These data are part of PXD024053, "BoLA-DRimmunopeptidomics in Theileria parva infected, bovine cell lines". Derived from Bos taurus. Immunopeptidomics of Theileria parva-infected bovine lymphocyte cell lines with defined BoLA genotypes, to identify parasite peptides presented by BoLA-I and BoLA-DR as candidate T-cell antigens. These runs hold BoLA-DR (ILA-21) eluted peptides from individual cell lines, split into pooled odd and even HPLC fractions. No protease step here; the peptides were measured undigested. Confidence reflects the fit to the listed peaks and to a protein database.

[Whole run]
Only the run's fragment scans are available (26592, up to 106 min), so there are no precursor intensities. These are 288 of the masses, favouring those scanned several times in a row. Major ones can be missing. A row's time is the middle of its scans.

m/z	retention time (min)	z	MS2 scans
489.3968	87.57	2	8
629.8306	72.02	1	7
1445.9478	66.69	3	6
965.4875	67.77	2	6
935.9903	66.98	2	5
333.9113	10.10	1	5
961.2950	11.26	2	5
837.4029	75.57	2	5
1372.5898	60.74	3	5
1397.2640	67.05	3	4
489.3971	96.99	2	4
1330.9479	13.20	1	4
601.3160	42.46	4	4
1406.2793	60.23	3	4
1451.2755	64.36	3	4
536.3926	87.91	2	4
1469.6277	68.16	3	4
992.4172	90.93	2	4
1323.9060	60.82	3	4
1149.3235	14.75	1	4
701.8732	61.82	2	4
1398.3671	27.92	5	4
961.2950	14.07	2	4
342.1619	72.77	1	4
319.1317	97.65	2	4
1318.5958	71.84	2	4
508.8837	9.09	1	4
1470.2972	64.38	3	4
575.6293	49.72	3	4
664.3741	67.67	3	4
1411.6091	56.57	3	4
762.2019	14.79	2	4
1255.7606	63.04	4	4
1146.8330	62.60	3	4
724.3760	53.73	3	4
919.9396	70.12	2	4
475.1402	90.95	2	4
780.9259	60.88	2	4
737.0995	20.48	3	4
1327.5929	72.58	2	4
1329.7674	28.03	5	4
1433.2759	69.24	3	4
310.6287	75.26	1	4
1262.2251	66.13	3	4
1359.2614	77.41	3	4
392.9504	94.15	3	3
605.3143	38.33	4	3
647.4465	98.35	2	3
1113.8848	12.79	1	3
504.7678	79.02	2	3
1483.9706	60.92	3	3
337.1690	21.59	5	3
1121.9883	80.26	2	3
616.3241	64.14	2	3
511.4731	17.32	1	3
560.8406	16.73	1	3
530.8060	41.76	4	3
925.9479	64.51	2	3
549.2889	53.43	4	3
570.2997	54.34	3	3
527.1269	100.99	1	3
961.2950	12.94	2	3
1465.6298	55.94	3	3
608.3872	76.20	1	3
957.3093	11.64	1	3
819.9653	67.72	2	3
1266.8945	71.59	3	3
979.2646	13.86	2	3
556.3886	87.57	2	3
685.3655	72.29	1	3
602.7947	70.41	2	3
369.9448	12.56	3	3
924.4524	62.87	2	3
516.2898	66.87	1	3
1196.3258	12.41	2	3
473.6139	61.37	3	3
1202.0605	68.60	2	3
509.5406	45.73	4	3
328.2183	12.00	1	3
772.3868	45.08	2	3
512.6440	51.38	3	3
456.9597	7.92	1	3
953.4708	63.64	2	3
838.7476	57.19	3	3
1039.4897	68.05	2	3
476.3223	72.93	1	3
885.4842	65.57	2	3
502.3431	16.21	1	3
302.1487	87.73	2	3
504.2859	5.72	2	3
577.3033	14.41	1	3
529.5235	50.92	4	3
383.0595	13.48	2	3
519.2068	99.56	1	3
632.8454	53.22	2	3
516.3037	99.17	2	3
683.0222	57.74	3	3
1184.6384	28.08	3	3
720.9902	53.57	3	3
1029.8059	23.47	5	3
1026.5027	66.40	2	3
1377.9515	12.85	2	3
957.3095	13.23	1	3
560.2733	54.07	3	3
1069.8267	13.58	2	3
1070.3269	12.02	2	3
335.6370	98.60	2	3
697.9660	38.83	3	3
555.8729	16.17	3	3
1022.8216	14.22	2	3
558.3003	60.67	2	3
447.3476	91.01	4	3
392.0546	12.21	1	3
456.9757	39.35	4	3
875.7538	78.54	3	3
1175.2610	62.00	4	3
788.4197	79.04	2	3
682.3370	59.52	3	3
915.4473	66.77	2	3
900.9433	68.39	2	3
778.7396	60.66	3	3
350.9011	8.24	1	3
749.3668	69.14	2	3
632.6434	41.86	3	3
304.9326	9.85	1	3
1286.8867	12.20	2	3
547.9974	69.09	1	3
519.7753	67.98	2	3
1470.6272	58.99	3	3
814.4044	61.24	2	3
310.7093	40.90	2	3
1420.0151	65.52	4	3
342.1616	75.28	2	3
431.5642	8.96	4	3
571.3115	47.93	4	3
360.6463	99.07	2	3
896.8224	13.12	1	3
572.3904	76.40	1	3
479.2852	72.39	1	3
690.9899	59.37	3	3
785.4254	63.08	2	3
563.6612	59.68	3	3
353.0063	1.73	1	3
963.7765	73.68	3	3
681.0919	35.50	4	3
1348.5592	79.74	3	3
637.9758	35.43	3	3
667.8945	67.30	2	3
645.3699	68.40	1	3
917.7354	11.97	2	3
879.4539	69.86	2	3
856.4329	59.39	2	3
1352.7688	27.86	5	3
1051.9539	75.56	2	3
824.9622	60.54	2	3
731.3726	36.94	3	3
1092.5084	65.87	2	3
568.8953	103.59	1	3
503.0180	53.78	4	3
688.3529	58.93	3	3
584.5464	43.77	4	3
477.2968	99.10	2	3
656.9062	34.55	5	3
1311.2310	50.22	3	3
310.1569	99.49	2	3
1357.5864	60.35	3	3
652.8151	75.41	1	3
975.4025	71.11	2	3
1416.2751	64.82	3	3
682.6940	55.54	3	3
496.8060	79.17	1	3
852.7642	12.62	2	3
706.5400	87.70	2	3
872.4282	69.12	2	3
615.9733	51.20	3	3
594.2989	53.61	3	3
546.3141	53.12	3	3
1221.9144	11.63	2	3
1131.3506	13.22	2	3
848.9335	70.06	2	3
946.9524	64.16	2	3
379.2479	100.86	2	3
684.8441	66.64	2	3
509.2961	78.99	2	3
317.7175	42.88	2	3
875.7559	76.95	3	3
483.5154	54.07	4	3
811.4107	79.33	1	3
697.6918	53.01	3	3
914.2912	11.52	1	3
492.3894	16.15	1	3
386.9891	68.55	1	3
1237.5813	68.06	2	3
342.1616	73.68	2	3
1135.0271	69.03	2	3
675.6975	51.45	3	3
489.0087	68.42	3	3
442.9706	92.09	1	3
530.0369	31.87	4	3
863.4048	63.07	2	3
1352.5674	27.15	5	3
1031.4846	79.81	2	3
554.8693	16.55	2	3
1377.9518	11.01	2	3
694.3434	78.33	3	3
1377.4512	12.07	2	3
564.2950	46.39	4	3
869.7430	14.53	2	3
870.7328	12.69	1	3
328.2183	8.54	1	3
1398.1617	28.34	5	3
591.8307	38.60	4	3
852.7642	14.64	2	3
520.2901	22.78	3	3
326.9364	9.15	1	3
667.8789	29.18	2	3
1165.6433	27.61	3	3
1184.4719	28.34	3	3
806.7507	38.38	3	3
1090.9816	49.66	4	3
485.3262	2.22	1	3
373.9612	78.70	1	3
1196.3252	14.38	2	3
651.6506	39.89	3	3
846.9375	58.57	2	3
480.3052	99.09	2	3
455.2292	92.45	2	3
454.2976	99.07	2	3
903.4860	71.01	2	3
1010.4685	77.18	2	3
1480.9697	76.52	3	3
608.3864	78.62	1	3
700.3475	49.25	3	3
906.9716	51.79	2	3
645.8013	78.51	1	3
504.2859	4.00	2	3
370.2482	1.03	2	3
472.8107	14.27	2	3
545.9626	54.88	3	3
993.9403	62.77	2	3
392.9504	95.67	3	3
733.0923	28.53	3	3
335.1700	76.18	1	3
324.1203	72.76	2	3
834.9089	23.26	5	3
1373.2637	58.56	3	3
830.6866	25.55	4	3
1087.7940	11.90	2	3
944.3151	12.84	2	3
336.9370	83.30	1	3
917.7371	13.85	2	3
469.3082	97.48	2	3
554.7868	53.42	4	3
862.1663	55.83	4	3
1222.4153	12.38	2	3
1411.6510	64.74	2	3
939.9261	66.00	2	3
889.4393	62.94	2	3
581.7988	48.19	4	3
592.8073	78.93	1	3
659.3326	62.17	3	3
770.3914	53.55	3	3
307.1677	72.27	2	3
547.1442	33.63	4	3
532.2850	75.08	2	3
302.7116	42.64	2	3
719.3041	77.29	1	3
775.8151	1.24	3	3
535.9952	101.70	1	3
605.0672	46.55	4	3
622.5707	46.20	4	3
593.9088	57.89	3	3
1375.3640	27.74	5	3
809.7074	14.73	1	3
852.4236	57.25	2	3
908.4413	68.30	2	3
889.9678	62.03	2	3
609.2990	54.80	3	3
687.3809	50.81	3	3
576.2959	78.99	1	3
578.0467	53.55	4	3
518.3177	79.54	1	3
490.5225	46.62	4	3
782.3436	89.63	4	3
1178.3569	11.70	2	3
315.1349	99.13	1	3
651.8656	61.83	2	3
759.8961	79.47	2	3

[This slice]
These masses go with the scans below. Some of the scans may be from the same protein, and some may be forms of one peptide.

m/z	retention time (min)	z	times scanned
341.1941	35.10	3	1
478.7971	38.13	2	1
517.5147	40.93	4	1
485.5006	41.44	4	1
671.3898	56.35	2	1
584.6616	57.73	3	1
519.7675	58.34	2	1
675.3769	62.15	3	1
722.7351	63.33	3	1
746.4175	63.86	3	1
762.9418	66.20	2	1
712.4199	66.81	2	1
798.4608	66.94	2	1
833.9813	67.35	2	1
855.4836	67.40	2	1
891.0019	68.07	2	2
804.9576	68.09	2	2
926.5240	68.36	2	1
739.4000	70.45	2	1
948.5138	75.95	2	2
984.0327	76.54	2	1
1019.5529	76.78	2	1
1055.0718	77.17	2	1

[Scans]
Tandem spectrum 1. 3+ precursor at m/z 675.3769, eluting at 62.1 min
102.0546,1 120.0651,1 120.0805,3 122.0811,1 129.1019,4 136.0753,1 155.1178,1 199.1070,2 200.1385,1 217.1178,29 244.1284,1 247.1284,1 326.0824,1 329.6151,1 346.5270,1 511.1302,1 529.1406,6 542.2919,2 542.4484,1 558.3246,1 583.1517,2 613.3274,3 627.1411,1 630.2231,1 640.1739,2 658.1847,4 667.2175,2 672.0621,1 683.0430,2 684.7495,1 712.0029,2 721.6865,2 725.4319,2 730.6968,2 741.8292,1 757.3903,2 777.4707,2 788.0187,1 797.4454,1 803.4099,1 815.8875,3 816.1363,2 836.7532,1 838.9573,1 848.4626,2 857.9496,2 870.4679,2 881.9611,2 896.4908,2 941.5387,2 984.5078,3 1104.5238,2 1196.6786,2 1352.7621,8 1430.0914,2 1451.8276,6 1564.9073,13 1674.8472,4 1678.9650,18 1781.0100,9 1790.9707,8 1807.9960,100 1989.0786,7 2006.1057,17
Peak identities:
120.0651: y1
217.1178: y2
941.5387: y8
244.1284: b2
613.3274: b6
870.4679: b9
984.5078: b10
542.2919: b11++
1352.7621: b13
1451.8276: b14
1564.9073: b15
1678.9650: b16
1807.9960: b17
102.0546: y1-H2O
199.1070: y2-H2O
1790.9707: b17-NH3
Assignment: KDAGQISGLNVLRVINEPT
Estimated confidence: 0.99

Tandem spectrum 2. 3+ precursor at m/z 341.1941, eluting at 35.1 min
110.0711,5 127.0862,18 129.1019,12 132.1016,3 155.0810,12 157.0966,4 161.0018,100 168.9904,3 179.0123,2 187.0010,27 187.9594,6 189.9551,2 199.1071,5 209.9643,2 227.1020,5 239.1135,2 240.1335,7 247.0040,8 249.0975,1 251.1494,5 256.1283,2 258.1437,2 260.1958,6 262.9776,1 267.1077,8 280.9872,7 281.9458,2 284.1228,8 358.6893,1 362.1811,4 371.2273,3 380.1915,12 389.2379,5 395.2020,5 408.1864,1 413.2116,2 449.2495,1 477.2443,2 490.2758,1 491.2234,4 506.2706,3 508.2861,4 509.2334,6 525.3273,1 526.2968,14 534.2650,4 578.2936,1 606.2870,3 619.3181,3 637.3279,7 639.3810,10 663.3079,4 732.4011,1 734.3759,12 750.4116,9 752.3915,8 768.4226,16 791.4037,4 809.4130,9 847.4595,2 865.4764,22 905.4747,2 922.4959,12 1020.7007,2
Peak identities:
132.1016: y1
260.1958: y2
389.2379: y3
526.2968: y4
639.3810: y5
768.4226: y6
865.4764: y7
922.4959: y8
157.0966: b2
371.2273: y3-H2O
508.2861: y4-H2O
750.4116: y6-H2O
847.4595: y7-H2O
905.4747: y8-NH3
129.1019: a2
284.1228: int GPE
362.1811: int ELH-H2O
380.1915: int ELH
395.2020: int HEK
477.2443: int PELH
509.2334: int ELHE
606.2870: int PELHE
734.3759: int PELHEK
110.0711: H immonium
Assignment: VGPELHEKL
Estimated confidence: 0.99

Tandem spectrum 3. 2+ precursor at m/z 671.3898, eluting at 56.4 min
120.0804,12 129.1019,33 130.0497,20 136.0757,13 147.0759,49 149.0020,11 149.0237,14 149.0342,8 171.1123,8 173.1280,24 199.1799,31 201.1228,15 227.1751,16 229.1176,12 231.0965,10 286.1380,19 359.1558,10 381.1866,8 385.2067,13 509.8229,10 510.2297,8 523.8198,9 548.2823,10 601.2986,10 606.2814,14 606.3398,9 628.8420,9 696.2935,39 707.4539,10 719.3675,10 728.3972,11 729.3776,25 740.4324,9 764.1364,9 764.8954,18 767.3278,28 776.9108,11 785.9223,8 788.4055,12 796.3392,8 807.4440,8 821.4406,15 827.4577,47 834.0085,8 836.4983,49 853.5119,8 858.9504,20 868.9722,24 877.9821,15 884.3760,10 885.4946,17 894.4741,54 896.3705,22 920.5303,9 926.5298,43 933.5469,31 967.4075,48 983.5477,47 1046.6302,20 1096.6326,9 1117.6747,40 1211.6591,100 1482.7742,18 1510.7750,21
Peak identities:
359.1558: b4
728.3972: b8
827.4577: b9
926.5298: b10
983.5477: b11
1096.6326: b12
1211.6591: b13
606.3398: b13++
853.5119: y9-NH3
286.1380: int GID
385.2067: int VGID
Assignment: ASEAIKGAVVGIDL-[-0.9840]
Estimated confidence: 0.99

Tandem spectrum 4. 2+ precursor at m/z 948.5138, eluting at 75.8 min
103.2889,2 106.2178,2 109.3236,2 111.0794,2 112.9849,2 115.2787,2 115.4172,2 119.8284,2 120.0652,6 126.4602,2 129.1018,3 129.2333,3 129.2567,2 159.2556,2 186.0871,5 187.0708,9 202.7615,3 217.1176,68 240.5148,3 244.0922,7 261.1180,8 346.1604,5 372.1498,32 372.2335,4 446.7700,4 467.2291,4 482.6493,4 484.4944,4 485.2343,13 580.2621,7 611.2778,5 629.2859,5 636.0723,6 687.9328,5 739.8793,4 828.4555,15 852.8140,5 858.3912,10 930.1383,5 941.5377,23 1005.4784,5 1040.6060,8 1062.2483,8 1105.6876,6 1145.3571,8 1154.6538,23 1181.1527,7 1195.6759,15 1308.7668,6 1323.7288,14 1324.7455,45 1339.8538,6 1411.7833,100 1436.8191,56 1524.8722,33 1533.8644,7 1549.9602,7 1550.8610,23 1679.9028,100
Compared with scan 1, this peptide measures about 128.10 Da lighter. The peaks in common include that scan's y1, y2 and y8. Shifted by that mass: scan 1's b6 to 485.2343 (b5 here), b14 to 1323.7288 (b13 here), b15 to 1436.8191 (b14 here), b16 to 1550.8610 (b15 here), b17 to 1679.9028 (b16 here).
Peak identities:
120.0652: y1
217.1176: y2
346.1604: y3
828.4555: y7
941.5377: y8
1040.6060: y9
1154.6538: y10
1324.7455: y12
1411.7833: y13
1524.8722: y14
187.0708: b2
244.0922: b3
372.1498: b4
485.2343: b5
629.2859: b7
1323.7288: b13
1436.8191: b14
1550.8610: b15
1679.9028: b16
611.2778: b7-H2O
186.0871: int GQ
Assignment: DAGQISGLNVLRVINEPT
Estimated confidence: 0.99

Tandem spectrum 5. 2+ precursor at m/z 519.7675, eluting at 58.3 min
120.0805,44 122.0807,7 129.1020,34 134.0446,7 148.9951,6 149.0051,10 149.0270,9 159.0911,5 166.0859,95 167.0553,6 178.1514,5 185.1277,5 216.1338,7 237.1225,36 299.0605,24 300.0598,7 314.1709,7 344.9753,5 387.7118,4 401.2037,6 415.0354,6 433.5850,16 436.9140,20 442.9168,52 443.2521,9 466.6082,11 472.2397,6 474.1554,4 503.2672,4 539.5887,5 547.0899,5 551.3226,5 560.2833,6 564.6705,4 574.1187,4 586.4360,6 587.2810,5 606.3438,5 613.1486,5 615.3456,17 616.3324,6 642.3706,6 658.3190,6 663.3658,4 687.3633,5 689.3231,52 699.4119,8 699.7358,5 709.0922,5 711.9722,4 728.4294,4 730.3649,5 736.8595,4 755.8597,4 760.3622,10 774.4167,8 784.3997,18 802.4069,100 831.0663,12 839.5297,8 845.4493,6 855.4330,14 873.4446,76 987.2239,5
Peak identities:
166.0859: y1
237.1225: y2
216.1338: b2
560.2833: b5
689.3231: b6
802.4069: b7
873.4446: b8
784.3997: b7-H2O
855.4330: b8-H2O
774.4167: a7
845.4493: a8
185.1277: int LA
314.1709: int AEL
401.2037: int SAEL
120.0805: F immonium
159.0911: W immonium
Assignment: SKWSAELAF
Estimated confidence: 0.90

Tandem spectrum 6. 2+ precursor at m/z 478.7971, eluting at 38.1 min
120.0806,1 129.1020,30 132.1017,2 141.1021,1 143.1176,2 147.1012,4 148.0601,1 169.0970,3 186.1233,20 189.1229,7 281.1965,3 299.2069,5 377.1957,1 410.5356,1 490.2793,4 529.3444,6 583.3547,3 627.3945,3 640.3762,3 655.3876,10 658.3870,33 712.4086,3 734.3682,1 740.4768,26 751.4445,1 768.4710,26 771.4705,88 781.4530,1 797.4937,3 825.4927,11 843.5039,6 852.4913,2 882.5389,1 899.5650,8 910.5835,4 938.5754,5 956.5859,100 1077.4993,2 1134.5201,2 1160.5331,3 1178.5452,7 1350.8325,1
Peak identities:
132.1017: y1
189.1229: y2
529.3444: y5
658.3870: y6
771.4705: y7
899.5650: y8
186.1233: b2
299.2069: b3
655.3876: b6
768.4710: b7
825.4927: b8
640.3762: y6-H2O
882.5389: y8-NH3
169.0970: b2-NH3
281.1965: b3-H2O
751.4445: b7-NH3
627.3945: a6
740.4768: a7
797.4937: a8
956.5859: parent
Assignment: GKIERAIGL
Estimated confidence: 0.99

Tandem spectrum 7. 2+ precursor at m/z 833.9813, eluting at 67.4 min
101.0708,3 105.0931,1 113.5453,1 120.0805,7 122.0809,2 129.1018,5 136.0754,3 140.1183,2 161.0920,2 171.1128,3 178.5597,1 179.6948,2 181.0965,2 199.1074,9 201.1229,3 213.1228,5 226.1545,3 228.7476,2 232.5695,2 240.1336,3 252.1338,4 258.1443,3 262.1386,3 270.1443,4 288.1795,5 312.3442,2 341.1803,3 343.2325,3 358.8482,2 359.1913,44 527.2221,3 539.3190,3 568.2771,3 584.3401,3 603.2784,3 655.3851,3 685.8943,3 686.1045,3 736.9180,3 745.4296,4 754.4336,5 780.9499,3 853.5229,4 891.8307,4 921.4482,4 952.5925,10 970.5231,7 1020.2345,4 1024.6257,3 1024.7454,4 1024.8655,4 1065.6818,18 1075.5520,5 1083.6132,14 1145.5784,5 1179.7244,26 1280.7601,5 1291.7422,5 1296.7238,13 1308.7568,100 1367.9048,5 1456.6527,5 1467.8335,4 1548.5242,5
Peak identities:
161.0920: y2
262.1386: y3
359.1913: y4
970.5231: y9
1083.6132: y10
1296.7238: y12
201.1229: b2
258.1443: b3
584.3401: b6
853.5229: b8
952.5925: b9
1065.6818: b10
1179.7244: b11
1308.7568: b12
341.1803: y4-H2O
240.1336: b3-H2O
1291.7422: b12-NH3
1280.7601: a12
171.1128: int GL
181.0965: int PT-H2O
199.1074: int PT
252.1338: int PTA-H2O
270.1443: int PTA
Assignment: ISGLNVLRVINEPTAA
Estimated confidence: 0.99

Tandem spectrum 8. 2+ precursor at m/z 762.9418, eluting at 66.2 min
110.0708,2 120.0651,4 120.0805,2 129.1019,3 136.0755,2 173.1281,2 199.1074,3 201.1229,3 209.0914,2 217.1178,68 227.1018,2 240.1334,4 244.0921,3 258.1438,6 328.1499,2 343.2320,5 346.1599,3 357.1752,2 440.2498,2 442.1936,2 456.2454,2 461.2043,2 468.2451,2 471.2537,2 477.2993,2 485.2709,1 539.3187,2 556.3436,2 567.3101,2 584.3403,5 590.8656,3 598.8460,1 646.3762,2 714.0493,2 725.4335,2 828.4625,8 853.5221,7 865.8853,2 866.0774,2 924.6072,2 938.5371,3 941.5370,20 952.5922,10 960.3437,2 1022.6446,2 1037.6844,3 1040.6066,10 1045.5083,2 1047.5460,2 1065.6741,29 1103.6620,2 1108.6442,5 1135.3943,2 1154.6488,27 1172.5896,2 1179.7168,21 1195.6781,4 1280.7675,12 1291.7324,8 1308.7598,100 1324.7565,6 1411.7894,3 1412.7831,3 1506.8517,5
Against scan 7, the neutral mass is about 142.08 Da lighter. The peaks in common include scan 7's b2, b3, b6, b8, b9, b10, b11 and b12. Shifted by that mass: that scan's y4 to 217.1178 (y2 here), y9 to 828.4625 (y7 here), y10 to 941.5370 (y8 here), y12 to 1154.6488 (y10 here).
Peak identities:
120.0651: y1
217.1178: y2
346.1599: y3
828.4625: y7
941.5370: y8
1040.6066: y9
1154.6488: y10
1324.7565: y12
1411.7894: y13
201.1229: b2
258.1438: b3
485.2709: b5
584.3403: b6
853.5221: b8
952.5922: b9
1065.6741: b10
1179.7168: b11
1308.7598: b12
199.1074: y2-H2O
328.1499: y3-H2O
442.1936: y4-H2O
240.1334: b3-H2O
468.2451: b5-NH3
567.3101: b6-NH3
1291.7324: b12-NH3
646.3762: b12-NH3++
173.1281: a2
556.3436: a6
1037.6844: a10
1280.7675: a12
209.0914: int EP-H2O
227.1018: int EP
244.0921: int NE
357.1752: int INE
456.2454: int VINE
1412.7831: y13 isotope
Assignment: ISGLNVLRVINEPT
Estimated confidence: 0.99

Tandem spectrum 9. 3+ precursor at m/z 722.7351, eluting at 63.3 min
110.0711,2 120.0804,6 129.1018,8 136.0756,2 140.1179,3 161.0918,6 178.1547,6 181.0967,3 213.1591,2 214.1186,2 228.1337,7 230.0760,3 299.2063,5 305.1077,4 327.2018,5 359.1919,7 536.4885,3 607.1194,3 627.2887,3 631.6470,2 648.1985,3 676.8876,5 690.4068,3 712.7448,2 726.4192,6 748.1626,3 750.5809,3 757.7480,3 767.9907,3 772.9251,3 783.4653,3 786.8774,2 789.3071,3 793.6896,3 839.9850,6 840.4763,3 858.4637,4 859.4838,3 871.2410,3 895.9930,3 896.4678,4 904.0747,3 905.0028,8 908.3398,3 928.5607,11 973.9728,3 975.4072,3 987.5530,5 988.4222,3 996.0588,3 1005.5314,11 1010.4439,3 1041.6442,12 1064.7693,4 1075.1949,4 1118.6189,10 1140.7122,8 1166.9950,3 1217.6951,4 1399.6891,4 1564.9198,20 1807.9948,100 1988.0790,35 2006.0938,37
Against scan 1, the neutral mass is about 142.07 Da heavier. Recurring here: scan 1's b15 and b17. Shifted by that mass: that scan's y2 to 359.1919 (y4 here).
Peak identities:
161.0918: y2
359.1919: y4
676.8876: b13++
726.4192: b14++
1564.9198: b15
839.9850: b16++
1807.9948: b17
2006.0938: b19
895.9930: b17-NH3++
1988.0790: b19-H2O
213.1591: int VL
214.1186: int NV
Assignment: KDAGQISGLNVLRVINEPTAA
Estimated confidence: 0.90
Looks chimeric with: AGVVLFNKVLVNDG/2 at m/z 722.91, with b3 228.1337, y3 305.1077, b4 327.2018, y8 858.4637, b9 928.5607, y9 1005.5314, b10 1041.6442, y10 1118.6189, b11 1140.7122, y11 1217.6951

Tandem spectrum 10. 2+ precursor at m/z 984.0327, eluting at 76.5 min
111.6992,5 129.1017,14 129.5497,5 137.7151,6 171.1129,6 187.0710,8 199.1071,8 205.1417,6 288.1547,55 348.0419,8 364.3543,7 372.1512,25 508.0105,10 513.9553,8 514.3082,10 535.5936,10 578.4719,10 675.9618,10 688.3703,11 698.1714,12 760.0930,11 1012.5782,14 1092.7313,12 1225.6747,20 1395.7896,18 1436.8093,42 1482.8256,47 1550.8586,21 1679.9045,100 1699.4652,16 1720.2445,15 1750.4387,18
Against scan 4, the neutral mass is about 71.04 Da heavier. Shared peaks include scan 4's b2, b4, b14, b15 and b16. Shifted by that mass: that scan's y2 to 288.1547 (y3 here), y8 to 1012.5782 (y9 here), y10 to 1225.6747 (y11 here), y12 to 1395.7896 (y13 here), y13 to 1482.8256 (y14 here).
Peak identities:
288.1547: y3
1012.5782: y9
1225.6747: y11
1395.7896: y13
1482.8256: y14
187.0710: b2
372.1512: b4
1436.8093: b14
1550.8586: b15
1679.9045: b16
171.1129: int GL
199.1071: int PT
Assignment: DAGQISGLNVLRVINEPTA
Estimated confidence: 0.99

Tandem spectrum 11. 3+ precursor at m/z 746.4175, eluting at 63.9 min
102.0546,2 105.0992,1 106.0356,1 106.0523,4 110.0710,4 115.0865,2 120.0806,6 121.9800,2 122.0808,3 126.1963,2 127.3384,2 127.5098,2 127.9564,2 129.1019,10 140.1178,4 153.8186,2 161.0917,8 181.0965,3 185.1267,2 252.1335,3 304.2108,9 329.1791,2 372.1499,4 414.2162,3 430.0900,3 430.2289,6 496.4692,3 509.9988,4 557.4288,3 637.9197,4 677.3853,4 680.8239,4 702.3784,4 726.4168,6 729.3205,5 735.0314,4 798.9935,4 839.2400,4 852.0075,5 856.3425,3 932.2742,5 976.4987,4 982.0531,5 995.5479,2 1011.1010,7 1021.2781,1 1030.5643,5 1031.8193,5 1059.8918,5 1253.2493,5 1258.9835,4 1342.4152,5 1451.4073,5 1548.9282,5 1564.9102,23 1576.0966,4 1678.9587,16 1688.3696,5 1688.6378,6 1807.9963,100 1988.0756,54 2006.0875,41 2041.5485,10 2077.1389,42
Relative to scan 9, this peptide measures about 71.05 Da heavier. The peaks in common include scan 9's b14++, b15, b17, b19 and y2. Shifted by that mass: that scan's y4 to 430.2289 (y5 here).
Peak identities:
161.0917: y2
430.2289: y5
726.4168: b14++
1564.9102: b15
1678.9587: b16
1807.9963: b17
2006.0875: b19
2077.1389: b20
1988.0756: b19-H2O
1030.5643: b20-NH3++
329.1791: int QIS
372.1499: int DAGQ
102.0546: E immonium
Assignment: KDAGQISGLNVLRVINEPTAAA
Estimated confidence: 0.90

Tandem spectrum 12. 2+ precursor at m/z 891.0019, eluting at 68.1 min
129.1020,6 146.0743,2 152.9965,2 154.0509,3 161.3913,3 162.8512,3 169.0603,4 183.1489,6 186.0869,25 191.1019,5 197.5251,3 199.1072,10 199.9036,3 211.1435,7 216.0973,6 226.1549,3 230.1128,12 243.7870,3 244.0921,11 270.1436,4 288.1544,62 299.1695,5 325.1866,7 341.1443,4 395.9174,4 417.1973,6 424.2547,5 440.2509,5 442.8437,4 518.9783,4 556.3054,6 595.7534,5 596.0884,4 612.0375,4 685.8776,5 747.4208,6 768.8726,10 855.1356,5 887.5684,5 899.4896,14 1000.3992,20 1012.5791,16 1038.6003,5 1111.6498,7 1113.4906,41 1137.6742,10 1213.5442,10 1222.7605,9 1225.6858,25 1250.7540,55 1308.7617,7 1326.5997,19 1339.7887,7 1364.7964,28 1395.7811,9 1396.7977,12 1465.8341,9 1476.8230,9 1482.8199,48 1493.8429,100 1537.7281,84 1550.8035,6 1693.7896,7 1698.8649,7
Compared with scan 10, the neutral mass is about 186.06 Da lighter. Shared peaks include that scan's y3, y9, y11, y13 and y14. Moved by the same mass: that scan's b4 to 186.0869 (b2 here), b14 to 1250.7540 (b12 here), b15 to 1364.7964 (b13 here), b16 to 1493.8429 (b14 here).
Peak identities:
191.1019: y2
288.1544: y3
417.1973: y4
899.4896: y8
1012.5791: y9
1111.6498: y10
1225.6858: y11
1395.7811: y13
1482.8199: y14
186.0869: b2
299.1695: b3
556.3054: b6
1038.6003: b10
1137.6742: b11
1250.7540: b12
1364.7964: b13
1493.8429: b14
747.4208: b14++
270.1436: y3-H2O
169.0603: b2-NH3
1476.8230: b14-NH3
1222.7605: a12
1465.8341: a14
199.1072: int PT
216.0973: int NE-CO
244.0921: int NE
341.1443: int NEP
Assignment: GQISGLNVLRVINEPTA
Estimated confidence: 0.99

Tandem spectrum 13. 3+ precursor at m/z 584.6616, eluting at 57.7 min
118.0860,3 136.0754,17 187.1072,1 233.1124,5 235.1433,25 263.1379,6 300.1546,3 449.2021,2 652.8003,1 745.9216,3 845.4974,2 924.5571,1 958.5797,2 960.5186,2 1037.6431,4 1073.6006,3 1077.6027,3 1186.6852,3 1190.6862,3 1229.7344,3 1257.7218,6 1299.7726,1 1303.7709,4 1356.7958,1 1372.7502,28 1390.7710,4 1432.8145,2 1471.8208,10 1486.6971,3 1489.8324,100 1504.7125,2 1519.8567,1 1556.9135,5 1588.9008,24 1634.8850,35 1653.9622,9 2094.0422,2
Peak identities:
118.0860: y1
233.1124: y2
1077.6027: y10
1190.6862: y11
1303.7709: y12
1432.8145: y13
1489.8324: y14
1588.9008: y15
263.1379: b2
449.2021: b4
1073.6006: b10
1186.6852: b11
1299.7726: b12
1356.7958: b13
1519.8567: b14
1634.8850: b15
1471.8208: y14-H2O
235.1433: a2
300.1546: int GEI
136.0754: Y immonium
Assignment: YVGEIIGKRGIIGYDV
Estimated confidence: 0.99

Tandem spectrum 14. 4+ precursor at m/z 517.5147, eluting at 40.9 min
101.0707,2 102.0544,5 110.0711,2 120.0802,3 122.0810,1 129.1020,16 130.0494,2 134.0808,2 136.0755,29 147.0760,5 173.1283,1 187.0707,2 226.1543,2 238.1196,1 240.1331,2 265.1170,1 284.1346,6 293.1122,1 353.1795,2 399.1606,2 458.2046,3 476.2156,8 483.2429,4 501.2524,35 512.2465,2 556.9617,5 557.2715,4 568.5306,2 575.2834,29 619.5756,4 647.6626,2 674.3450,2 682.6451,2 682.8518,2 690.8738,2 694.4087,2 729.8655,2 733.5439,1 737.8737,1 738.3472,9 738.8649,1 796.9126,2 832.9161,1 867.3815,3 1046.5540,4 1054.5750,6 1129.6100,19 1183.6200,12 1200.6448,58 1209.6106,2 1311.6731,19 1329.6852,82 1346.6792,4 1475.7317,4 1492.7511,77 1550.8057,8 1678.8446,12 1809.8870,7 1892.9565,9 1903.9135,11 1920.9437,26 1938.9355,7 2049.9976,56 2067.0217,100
Peak identities:
147.0760: y1
284.1346: y2
399.1606: y3
512.2465: y4
1129.6100: y9
1200.6448: y10
1329.6852: y11
1492.7511: y12
1678.8446: y14
1809.8870: y15
1938.9355: y16
476.2156: b4
575.2834: b5
738.3472: b6
867.3815: b7
556.9617: b14+++
1920.9437: b16
130.0494: y1-NH3
1183.6200: y10-NH3
1311.6731: y11-H2O
1475.7317: y12-NH3
737.8737: y12-H2O++
240.1331: b2-H2O
458.2046: b4-H2O
557.2715: b5-H2O
1903.9135: b16-NH3
1892.9565: a16
2067.0217: parent
265.1170: int YE-CO
293.1122: int YE
101.0707: Q immonium
102.0544: E immonium
110.0711: H immonium
136.0755: Y immonium
Assignment: KEMSVYEAYRKGLIDHQ
Estimated confidence: 0.99

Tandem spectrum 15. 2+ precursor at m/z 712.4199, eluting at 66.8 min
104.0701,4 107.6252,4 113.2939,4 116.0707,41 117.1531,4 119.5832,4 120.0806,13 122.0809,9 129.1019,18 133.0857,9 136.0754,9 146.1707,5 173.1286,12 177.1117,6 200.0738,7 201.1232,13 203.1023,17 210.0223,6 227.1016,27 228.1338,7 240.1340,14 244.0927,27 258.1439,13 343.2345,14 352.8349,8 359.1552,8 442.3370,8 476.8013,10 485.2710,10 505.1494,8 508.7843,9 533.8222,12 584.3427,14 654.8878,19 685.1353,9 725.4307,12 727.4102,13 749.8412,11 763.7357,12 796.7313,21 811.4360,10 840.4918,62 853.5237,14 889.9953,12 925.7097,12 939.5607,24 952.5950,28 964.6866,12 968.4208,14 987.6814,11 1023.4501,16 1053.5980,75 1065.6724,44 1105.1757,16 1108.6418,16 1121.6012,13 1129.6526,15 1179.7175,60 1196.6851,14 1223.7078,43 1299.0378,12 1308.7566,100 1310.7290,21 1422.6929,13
Against scan 8, this peptide measures about 101.04 Da lighter. Shared peaks include scan 8's b3, b5, b6, b8, b9, b10, b11 and b12. Shifted by that mass: that scan's y2 to 116.0707 (y1 here), y7 to 727.4102 (y6 here), y8 to 840.4918 (y7 here), y9 to 939.5607 (y8 here), y10 to 1053.5980 (y9 here).
Peak identities:
116.0707: y1
359.1552: y3
727.4102: y6
840.4918: y7
939.5607: y8
1053.5980: y9
1223.7078: y11
1310.7290: y12
201.1232: b2
258.1439: b3
485.2710: b5
584.3427: b6
853.5237: b8
952.5950: b9
476.8013: b9++
1065.6724: b10
1179.7175: b11
1308.7566: b12
654.8878: b12++
227.1016: y2-H2O
240.1340: b3-H2O
173.1286: a2
228.1338: int LN
244.0927: int NE
Assignment: ISGLNVLRVINEP
Estimated confidence: 0.99

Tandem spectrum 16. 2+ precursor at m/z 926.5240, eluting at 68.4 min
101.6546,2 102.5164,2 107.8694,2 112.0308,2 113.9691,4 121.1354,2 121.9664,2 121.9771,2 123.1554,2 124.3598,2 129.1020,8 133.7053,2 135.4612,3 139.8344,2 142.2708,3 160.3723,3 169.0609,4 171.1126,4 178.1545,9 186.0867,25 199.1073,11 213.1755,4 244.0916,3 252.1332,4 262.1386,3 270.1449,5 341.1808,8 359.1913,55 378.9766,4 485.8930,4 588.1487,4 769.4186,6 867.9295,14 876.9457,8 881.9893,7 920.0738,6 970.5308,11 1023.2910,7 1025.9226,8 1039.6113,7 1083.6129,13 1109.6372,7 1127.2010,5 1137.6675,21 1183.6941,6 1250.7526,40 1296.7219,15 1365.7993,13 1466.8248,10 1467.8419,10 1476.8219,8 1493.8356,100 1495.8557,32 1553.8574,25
Relative to scan 12, this peptide measures about 71.04 Da heavier. Recurring here: scan 12's b2, b11, b12 and b14. Shifted by that mass: scan 12's y2 to 262.1386 (y3 here), y3 to 359.1913 (y4 here), y8 to 970.5308 (y9 here), y9 to 1083.6129 (y10 here), y11 to 1296.7219 (y12 here).
Peak identities:
262.1386: y3
359.1913: y4
970.5308: y9
1083.6129: y10
1296.7219: y12
1466.8248: y14
1553.8574: y15
186.0867: b2
769.4186: b8
1137.6675: b11
1250.7526: b12
1493.8356: b14
881.9893: b17++
341.1808: y4-H2O
169.0609: b2-NH3
1476.8219: b14-NH3
171.1126: int GL
199.1073: int PT
244.0916: int NE
252.1332: int PTA-H2O
270.1449: int PTA
Assignment: GQISGLNVLRVINEPTAA
Estimated confidence: 0.99

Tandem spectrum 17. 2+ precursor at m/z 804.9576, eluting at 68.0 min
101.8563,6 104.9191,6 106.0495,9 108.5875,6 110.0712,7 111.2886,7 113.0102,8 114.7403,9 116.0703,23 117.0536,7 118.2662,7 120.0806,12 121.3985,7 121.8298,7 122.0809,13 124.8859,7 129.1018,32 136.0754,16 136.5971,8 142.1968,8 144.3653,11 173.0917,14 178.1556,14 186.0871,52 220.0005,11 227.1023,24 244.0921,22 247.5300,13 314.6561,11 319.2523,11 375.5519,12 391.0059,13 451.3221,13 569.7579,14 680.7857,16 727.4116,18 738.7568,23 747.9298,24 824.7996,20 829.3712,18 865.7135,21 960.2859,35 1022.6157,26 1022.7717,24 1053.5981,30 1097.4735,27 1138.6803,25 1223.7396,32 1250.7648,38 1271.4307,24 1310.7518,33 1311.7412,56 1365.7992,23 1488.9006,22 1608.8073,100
Compared with scan 12, the neutral mass is about 172.09 Da lighter. Recurring here: that scan's b2 and b12. Moved by the same mass: that scan's y3 to 116.0703 (y1 here), y8 to 727.4116 (y6 here), y11 to 1053.5981 (y9 here), y14 to 1310.7518 (y12 here).
Peak identities:
116.0703: y1
727.4116: y6
1053.5981: y9
1310.7518: y12
186.0871: b2
1250.7648: b12
227.1023: y2-H2O
Assignment: GQISGLNVLRVINEP
Estimated confidence: 0.90

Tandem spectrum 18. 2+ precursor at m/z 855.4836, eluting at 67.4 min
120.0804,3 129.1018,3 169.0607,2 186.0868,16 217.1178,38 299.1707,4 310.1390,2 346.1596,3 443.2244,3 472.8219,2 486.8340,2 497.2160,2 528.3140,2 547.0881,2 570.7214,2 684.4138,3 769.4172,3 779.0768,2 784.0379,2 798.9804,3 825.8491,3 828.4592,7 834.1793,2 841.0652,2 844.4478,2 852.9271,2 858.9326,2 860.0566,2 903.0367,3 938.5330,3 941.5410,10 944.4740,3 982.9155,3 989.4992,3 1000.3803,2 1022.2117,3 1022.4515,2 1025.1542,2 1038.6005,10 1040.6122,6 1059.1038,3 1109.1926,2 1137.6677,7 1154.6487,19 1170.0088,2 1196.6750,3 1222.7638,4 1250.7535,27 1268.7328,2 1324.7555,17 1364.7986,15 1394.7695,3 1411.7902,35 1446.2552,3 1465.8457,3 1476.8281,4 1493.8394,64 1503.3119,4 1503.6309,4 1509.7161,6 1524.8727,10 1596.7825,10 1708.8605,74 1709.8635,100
Compared with scan 12, this peptide measures about 71.04 Da lighter. Recurring here: that scan's b2, b3, b10, b11, b12, b13 and b14. Shifted by that mass: that scan's y3 to 217.1178 (y2 here), y4 to 346.1596 (y3 here), y8 to 828.4592 (y7 here), y9 to 941.5410 (y8 here), y10 to 1040.6122 (y9 here).
Peak identities:
217.1178: y2
346.1596: y3
828.4592: y7
941.5410: y8
1040.6122: y9
1154.6487: y10
1324.7555: y12
1411.7902: y13
1524.8727: y14
186.0868: b2
299.1707: b3
443.2244: b5
769.4172: b8
1038.6005: b10
1137.6677: b11
1250.7535: b12
1364.7986: b13
1493.8394: b14
1394.7695: y13-NH3
169.0607: b2-NH3
1222.7638: a12
1465.8457: a14
Assignment: GQISGLNVLRVINEPT
Estimated confidence: 0.99

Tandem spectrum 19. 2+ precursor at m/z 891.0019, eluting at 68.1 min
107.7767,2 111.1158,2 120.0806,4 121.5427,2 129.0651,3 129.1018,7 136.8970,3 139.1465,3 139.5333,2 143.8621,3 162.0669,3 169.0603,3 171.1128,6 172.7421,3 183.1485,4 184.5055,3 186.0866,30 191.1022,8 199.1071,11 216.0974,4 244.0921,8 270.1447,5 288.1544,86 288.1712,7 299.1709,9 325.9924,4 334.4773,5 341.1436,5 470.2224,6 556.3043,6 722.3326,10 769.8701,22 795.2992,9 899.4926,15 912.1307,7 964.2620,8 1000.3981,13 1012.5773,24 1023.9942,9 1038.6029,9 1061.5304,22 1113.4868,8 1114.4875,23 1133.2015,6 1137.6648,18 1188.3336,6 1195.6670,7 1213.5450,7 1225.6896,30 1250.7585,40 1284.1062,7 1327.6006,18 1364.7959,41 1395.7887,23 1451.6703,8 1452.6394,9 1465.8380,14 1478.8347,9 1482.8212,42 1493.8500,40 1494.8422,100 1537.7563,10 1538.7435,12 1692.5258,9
The same precursor as scan 12 and at about the same time. The peaks in common include that scan's b14, y2, y3, y8, y9, y11, y13 and y14.
Peak identities:
191.1022: y2
288.1544: y3
899.4926: y8
1012.5773: y9
1225.6896: y11
1395.7887: y13
1482.8212: y14
186.0866: b2
299.1709: b3
556.3043: b6
1038.6029: b10
1137.6648: b11
1250.7585: b12
1364.7959: b13
1493.8500: b14
270.1447: y3-H2O
169.0603: b2-NH3
1465.8380: a14
171.1128: int GL
199.1071: int PT
216.0974: int NE-CO
244.0921: int NE
341.1436: int NEP
Assignment: GQISGLNVLRVINEPTA
Estimated confidence: 0.99

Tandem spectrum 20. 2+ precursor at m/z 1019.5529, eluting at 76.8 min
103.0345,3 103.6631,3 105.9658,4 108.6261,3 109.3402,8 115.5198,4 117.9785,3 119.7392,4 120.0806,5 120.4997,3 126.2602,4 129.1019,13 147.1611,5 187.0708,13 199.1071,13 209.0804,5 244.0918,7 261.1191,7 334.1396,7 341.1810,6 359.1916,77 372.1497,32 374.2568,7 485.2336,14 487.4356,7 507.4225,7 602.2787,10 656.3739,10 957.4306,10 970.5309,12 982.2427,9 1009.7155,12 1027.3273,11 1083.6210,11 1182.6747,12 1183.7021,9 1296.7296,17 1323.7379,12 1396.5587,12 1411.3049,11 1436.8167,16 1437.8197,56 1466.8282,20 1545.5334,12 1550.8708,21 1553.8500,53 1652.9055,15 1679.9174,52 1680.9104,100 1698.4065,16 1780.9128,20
Compared with scan 10, the neutral mass is about 71.04 Da heavier. Recurring here: scan 10's b2, b4, b14, b15 and b16. Shifted by that mass: scan 10's y3 to 359.1916 (y4 here), y9 to 1083.6210 (y10 here), y11 to 1296.7296 (y12 here), y13 to 1466.8282 (y14 here), y14 to 1553.8500 (y15 here).
Peak identities:
359.1916: y4
602.2787: y6
970.5309: y9
1083.6210: y10
1182.6747: y11
1296.7296: y12
1466.8282: y14
1553.8500: y15
187.0708: b2
244.0918: b3
372.1497: b4
485.2336: b5
1323.7379: b13
1436.8167: b14
1550.8708: b15
1679.9174: b16
341.1810: y4-H2O
199.1071: int PT
1680.9104: b16 isotope
Assignment: DAGQISGLNVLRVINEPTAA
Estimated confidence: 0.99

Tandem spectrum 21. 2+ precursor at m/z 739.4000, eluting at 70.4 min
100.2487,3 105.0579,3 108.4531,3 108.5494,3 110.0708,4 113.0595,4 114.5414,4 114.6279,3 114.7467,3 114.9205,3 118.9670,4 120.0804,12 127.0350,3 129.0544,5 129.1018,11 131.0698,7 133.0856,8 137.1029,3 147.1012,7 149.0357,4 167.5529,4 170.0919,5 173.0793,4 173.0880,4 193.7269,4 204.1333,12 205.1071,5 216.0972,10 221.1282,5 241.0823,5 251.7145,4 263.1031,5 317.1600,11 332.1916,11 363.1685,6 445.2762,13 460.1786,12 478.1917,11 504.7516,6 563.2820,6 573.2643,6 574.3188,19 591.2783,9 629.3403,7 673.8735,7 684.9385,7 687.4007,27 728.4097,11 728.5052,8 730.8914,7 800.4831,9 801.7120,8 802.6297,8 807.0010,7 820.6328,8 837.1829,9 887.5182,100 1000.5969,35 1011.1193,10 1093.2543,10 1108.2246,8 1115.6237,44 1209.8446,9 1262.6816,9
Peak identities:
204.1333: y2
332.1916: y3
445.2762: y4
574.3188: y5
687.4007: y6
800.4831: y7
887.5182: y8
1000.5969: y9
1115.6237: y10
1262.6816: y11
216.0972: b3
363.1685: b4
478.1917: b5
591.2783: b6
460.1786: b5-H2O
573.2643: b6-H2O
563.2820: a6
730.8914: parent-NH3++
263.1031: int FD
120.0804: F immonium
Assignment: GGTFDISILEIQKG
Estimated confidence: 0.99

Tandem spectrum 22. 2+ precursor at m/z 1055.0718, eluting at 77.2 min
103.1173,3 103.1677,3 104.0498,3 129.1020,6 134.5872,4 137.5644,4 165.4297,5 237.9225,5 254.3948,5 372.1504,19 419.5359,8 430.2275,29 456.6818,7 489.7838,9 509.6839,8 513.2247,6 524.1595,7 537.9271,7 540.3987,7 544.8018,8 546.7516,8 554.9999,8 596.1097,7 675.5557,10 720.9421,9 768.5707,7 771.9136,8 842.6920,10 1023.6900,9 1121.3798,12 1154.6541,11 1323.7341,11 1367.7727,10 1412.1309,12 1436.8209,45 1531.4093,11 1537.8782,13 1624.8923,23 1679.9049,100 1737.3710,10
Compared with scan 20, this peptide measures about 71.04 Da heavier. Shared peaks include that scan's b4, b13, b14 and b16. Shifted by that mass: that scan's y4 to 430.2275 (y5 here), y10 to 1154.6541 (y11 here), y12 to 1367.7727 (y13 here), y14 to 1537.8782 (y15 here), y15 to 1624.8923 (y16 here).
Peak identities:
430.2275: y5
1154.6541: y11
1367.7727: y13
1537.8782: y15
1624.8923: y16
372.1504: b4
1323.7341: b13
1436.8209: b14
1679.9049: b16
Assignment: DAGQISGLNVLRVINEPTAAA
Estimated confidence: 0.90

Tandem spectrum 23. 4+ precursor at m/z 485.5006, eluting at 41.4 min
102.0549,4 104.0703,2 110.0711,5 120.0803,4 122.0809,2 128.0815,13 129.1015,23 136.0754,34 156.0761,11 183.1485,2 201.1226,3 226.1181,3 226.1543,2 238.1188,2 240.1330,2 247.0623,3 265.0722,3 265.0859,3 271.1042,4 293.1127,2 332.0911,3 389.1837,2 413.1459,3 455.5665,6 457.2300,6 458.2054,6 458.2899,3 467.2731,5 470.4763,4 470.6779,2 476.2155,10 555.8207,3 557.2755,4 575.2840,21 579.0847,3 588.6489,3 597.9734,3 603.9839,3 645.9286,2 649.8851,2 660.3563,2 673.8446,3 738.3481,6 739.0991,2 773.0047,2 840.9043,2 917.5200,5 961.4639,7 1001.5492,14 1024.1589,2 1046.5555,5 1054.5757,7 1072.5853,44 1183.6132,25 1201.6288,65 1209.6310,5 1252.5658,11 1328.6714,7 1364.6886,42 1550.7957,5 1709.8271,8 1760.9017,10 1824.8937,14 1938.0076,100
Against scan 14, this peptide measures about 128.06 Da lighter. Recurring here: scan 14's b4, b5 and b6. Shifted by that mass: that scan's y2 to 156.0761 (y1 here), y3 to 271.1042 (y2 here), y9 to 1001.5492 (y8 here), y10 to 1072.5853 (y9 here), y11 to 1201.6288 (y10 here).
Peak identities:
156.0761: y1
271.1042: y2
1001.5492: y8
1072.5853: y9
1201.6288: y10
1364.6886: y11
455.5665: y11+++
1550.7957: y13
389.1837: b3
476.2155: b4
575.2840: b5
738.3481: b6
1054.5757: y9-H2O
1183.6132: y10-H2O
673.8446: y11-H2O++
240.1330: b2-H2O
458.2054: b4-H2O
557.2755: b5-H2O
293.1127: int YE
102.0549: E immonium
110.0711: H immonium
136.0754: Y immonium
Assignment: KEMSVYEAYRKGLIDH
Estimated confidence: 0.99

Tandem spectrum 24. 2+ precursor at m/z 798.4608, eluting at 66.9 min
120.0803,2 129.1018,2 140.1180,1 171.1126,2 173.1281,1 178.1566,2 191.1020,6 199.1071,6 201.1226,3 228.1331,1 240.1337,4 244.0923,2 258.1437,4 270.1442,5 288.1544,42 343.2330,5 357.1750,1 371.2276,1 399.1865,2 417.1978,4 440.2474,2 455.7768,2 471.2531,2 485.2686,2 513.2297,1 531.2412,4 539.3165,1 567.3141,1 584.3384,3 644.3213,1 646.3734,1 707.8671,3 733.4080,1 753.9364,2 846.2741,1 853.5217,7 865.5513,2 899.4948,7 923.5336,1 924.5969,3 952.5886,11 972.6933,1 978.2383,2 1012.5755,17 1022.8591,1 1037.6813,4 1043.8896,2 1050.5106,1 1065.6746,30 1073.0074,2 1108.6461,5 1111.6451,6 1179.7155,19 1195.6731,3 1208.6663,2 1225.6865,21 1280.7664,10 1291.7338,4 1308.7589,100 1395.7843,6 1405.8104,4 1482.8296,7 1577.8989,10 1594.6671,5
Compared with scan 8, this peptide measures about 71.04 Da heavier. The peaks in common include scan 8's b3, b5, b6, b8, b9, b10, b11 and b12. Moved by the same mass: that scan's y1 to 191.1020 (y2 here), y2 to 288.1544 (y3 here), y3 to 417.1978 (y4 here), y7 to 899.4948 (y8 here), y8 to 1012.5755 (y9 here).
Peak identities:
191.1020: y2
288.1544: y3
417.1978: y4
531.2412: y5
644.3213: y6
899.4948: y8
1012.5755: y9
1111.6451: y10
1225.6865: y11
1395.7843: y13
1482.8296: y14
201.1226: b2
258.1437: b3
371.2276: b4
485.2686: b5
584.3384: b6
853.5217: b8
952.5886: b9
1065.6746: b10
1179.7155: b11
1308.7589: b12
1405.8104: b13
753.9364: b14++
270.1442: y3-H2O
399.1865: y4-H2O
513.2297: y5-H2O
1208.6663: y11-NH3
733.4080: y14-NH3++
240.1337: b3-H2O
567.3141: b6-NH3
1291.7338: b12-NH3
646.3734: b12-NH3++
173.1281: a2
343.2330: a4
924.5969: a9
1037.6813: a10
1280.7664: a12
171.1126: int GL
199.1071: int PT
228.1331: int LN
244.0923: int NE
357.1750: int INE
Assignment: ISGLNVLRVINEPTA
Estimated confidence: 0.99

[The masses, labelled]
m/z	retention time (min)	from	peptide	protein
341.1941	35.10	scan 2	VGPELHEKL	PLEC
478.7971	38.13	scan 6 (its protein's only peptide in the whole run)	GKIERAIGL	EDF1 (rests on one peptide)
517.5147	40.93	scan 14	KEMSVYEAYRKGLIDHQ	PLEC
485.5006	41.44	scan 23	KEMSVYEAYRKGLIDH	PLEC
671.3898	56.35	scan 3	ASEAIKGAVVGIDL-[-0.9840]	HSPA9
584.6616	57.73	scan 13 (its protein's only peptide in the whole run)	YVGEIIGKRGIIGYDV	ATP5MG (rests on one peptide)
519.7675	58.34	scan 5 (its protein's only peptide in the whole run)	SKWSAELAF	CDC23 (rests on one peptide)
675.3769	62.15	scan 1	KDAGQISGLNVLRVINEPT	HSPA9
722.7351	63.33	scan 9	KDAGQISGLNVLRVINEPTAA	HSPA9
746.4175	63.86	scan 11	KDAGQISGLNVLRVINEPTAAA	HSPA9
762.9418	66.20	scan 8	ISGLNVLRVINEPT	HSPA9
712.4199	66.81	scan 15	ISGLNVLRVINEP	HSPA9
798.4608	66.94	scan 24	ISGLNVLRVINEPTA	HSPA9
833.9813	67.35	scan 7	ISGLNVLRVINEPTAA	HSPA9
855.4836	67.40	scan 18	GQISGLNVLRVINEPT	HSPA9
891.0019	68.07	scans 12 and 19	GQISGLNVLRVINEPTA	HSPA9
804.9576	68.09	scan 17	GQISGLNVLRVINEP	HSPA9
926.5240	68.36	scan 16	GQISGLNVLRVINEPTAA	HSPA9
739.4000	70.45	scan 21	GGTFDISILEIQKG	HSPA9
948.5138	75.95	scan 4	DAGQISGLNVLRVINEPT	HSPA9
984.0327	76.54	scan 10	DAGQISGLNVLRVINEPTA	HSPA9
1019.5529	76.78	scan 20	DAGQISGLNVLRVINEPTAA	HSPA9
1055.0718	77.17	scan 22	DAGQISGLNVLRVINEPTAAA	HSPA9

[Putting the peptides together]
- Scans 1, 3, 4, 7, 8, 9, 10, 11, 12, 15, 16, 17, 18, 19, 20, 21, 22 and 24: 17 peptides of Stress-70 protein, mitochondrial (HSPA9, Q3ZCH0). These scans cover residues 47-60, 206-227 and 247-260 of its 679 residues.
- Scans 2, 14 and 23: 3 peptides of Plectin (PLEC, A0A3Q1MRS3). These scans cover residues 3252-3260 and 4315-4331 of its 4712 residues.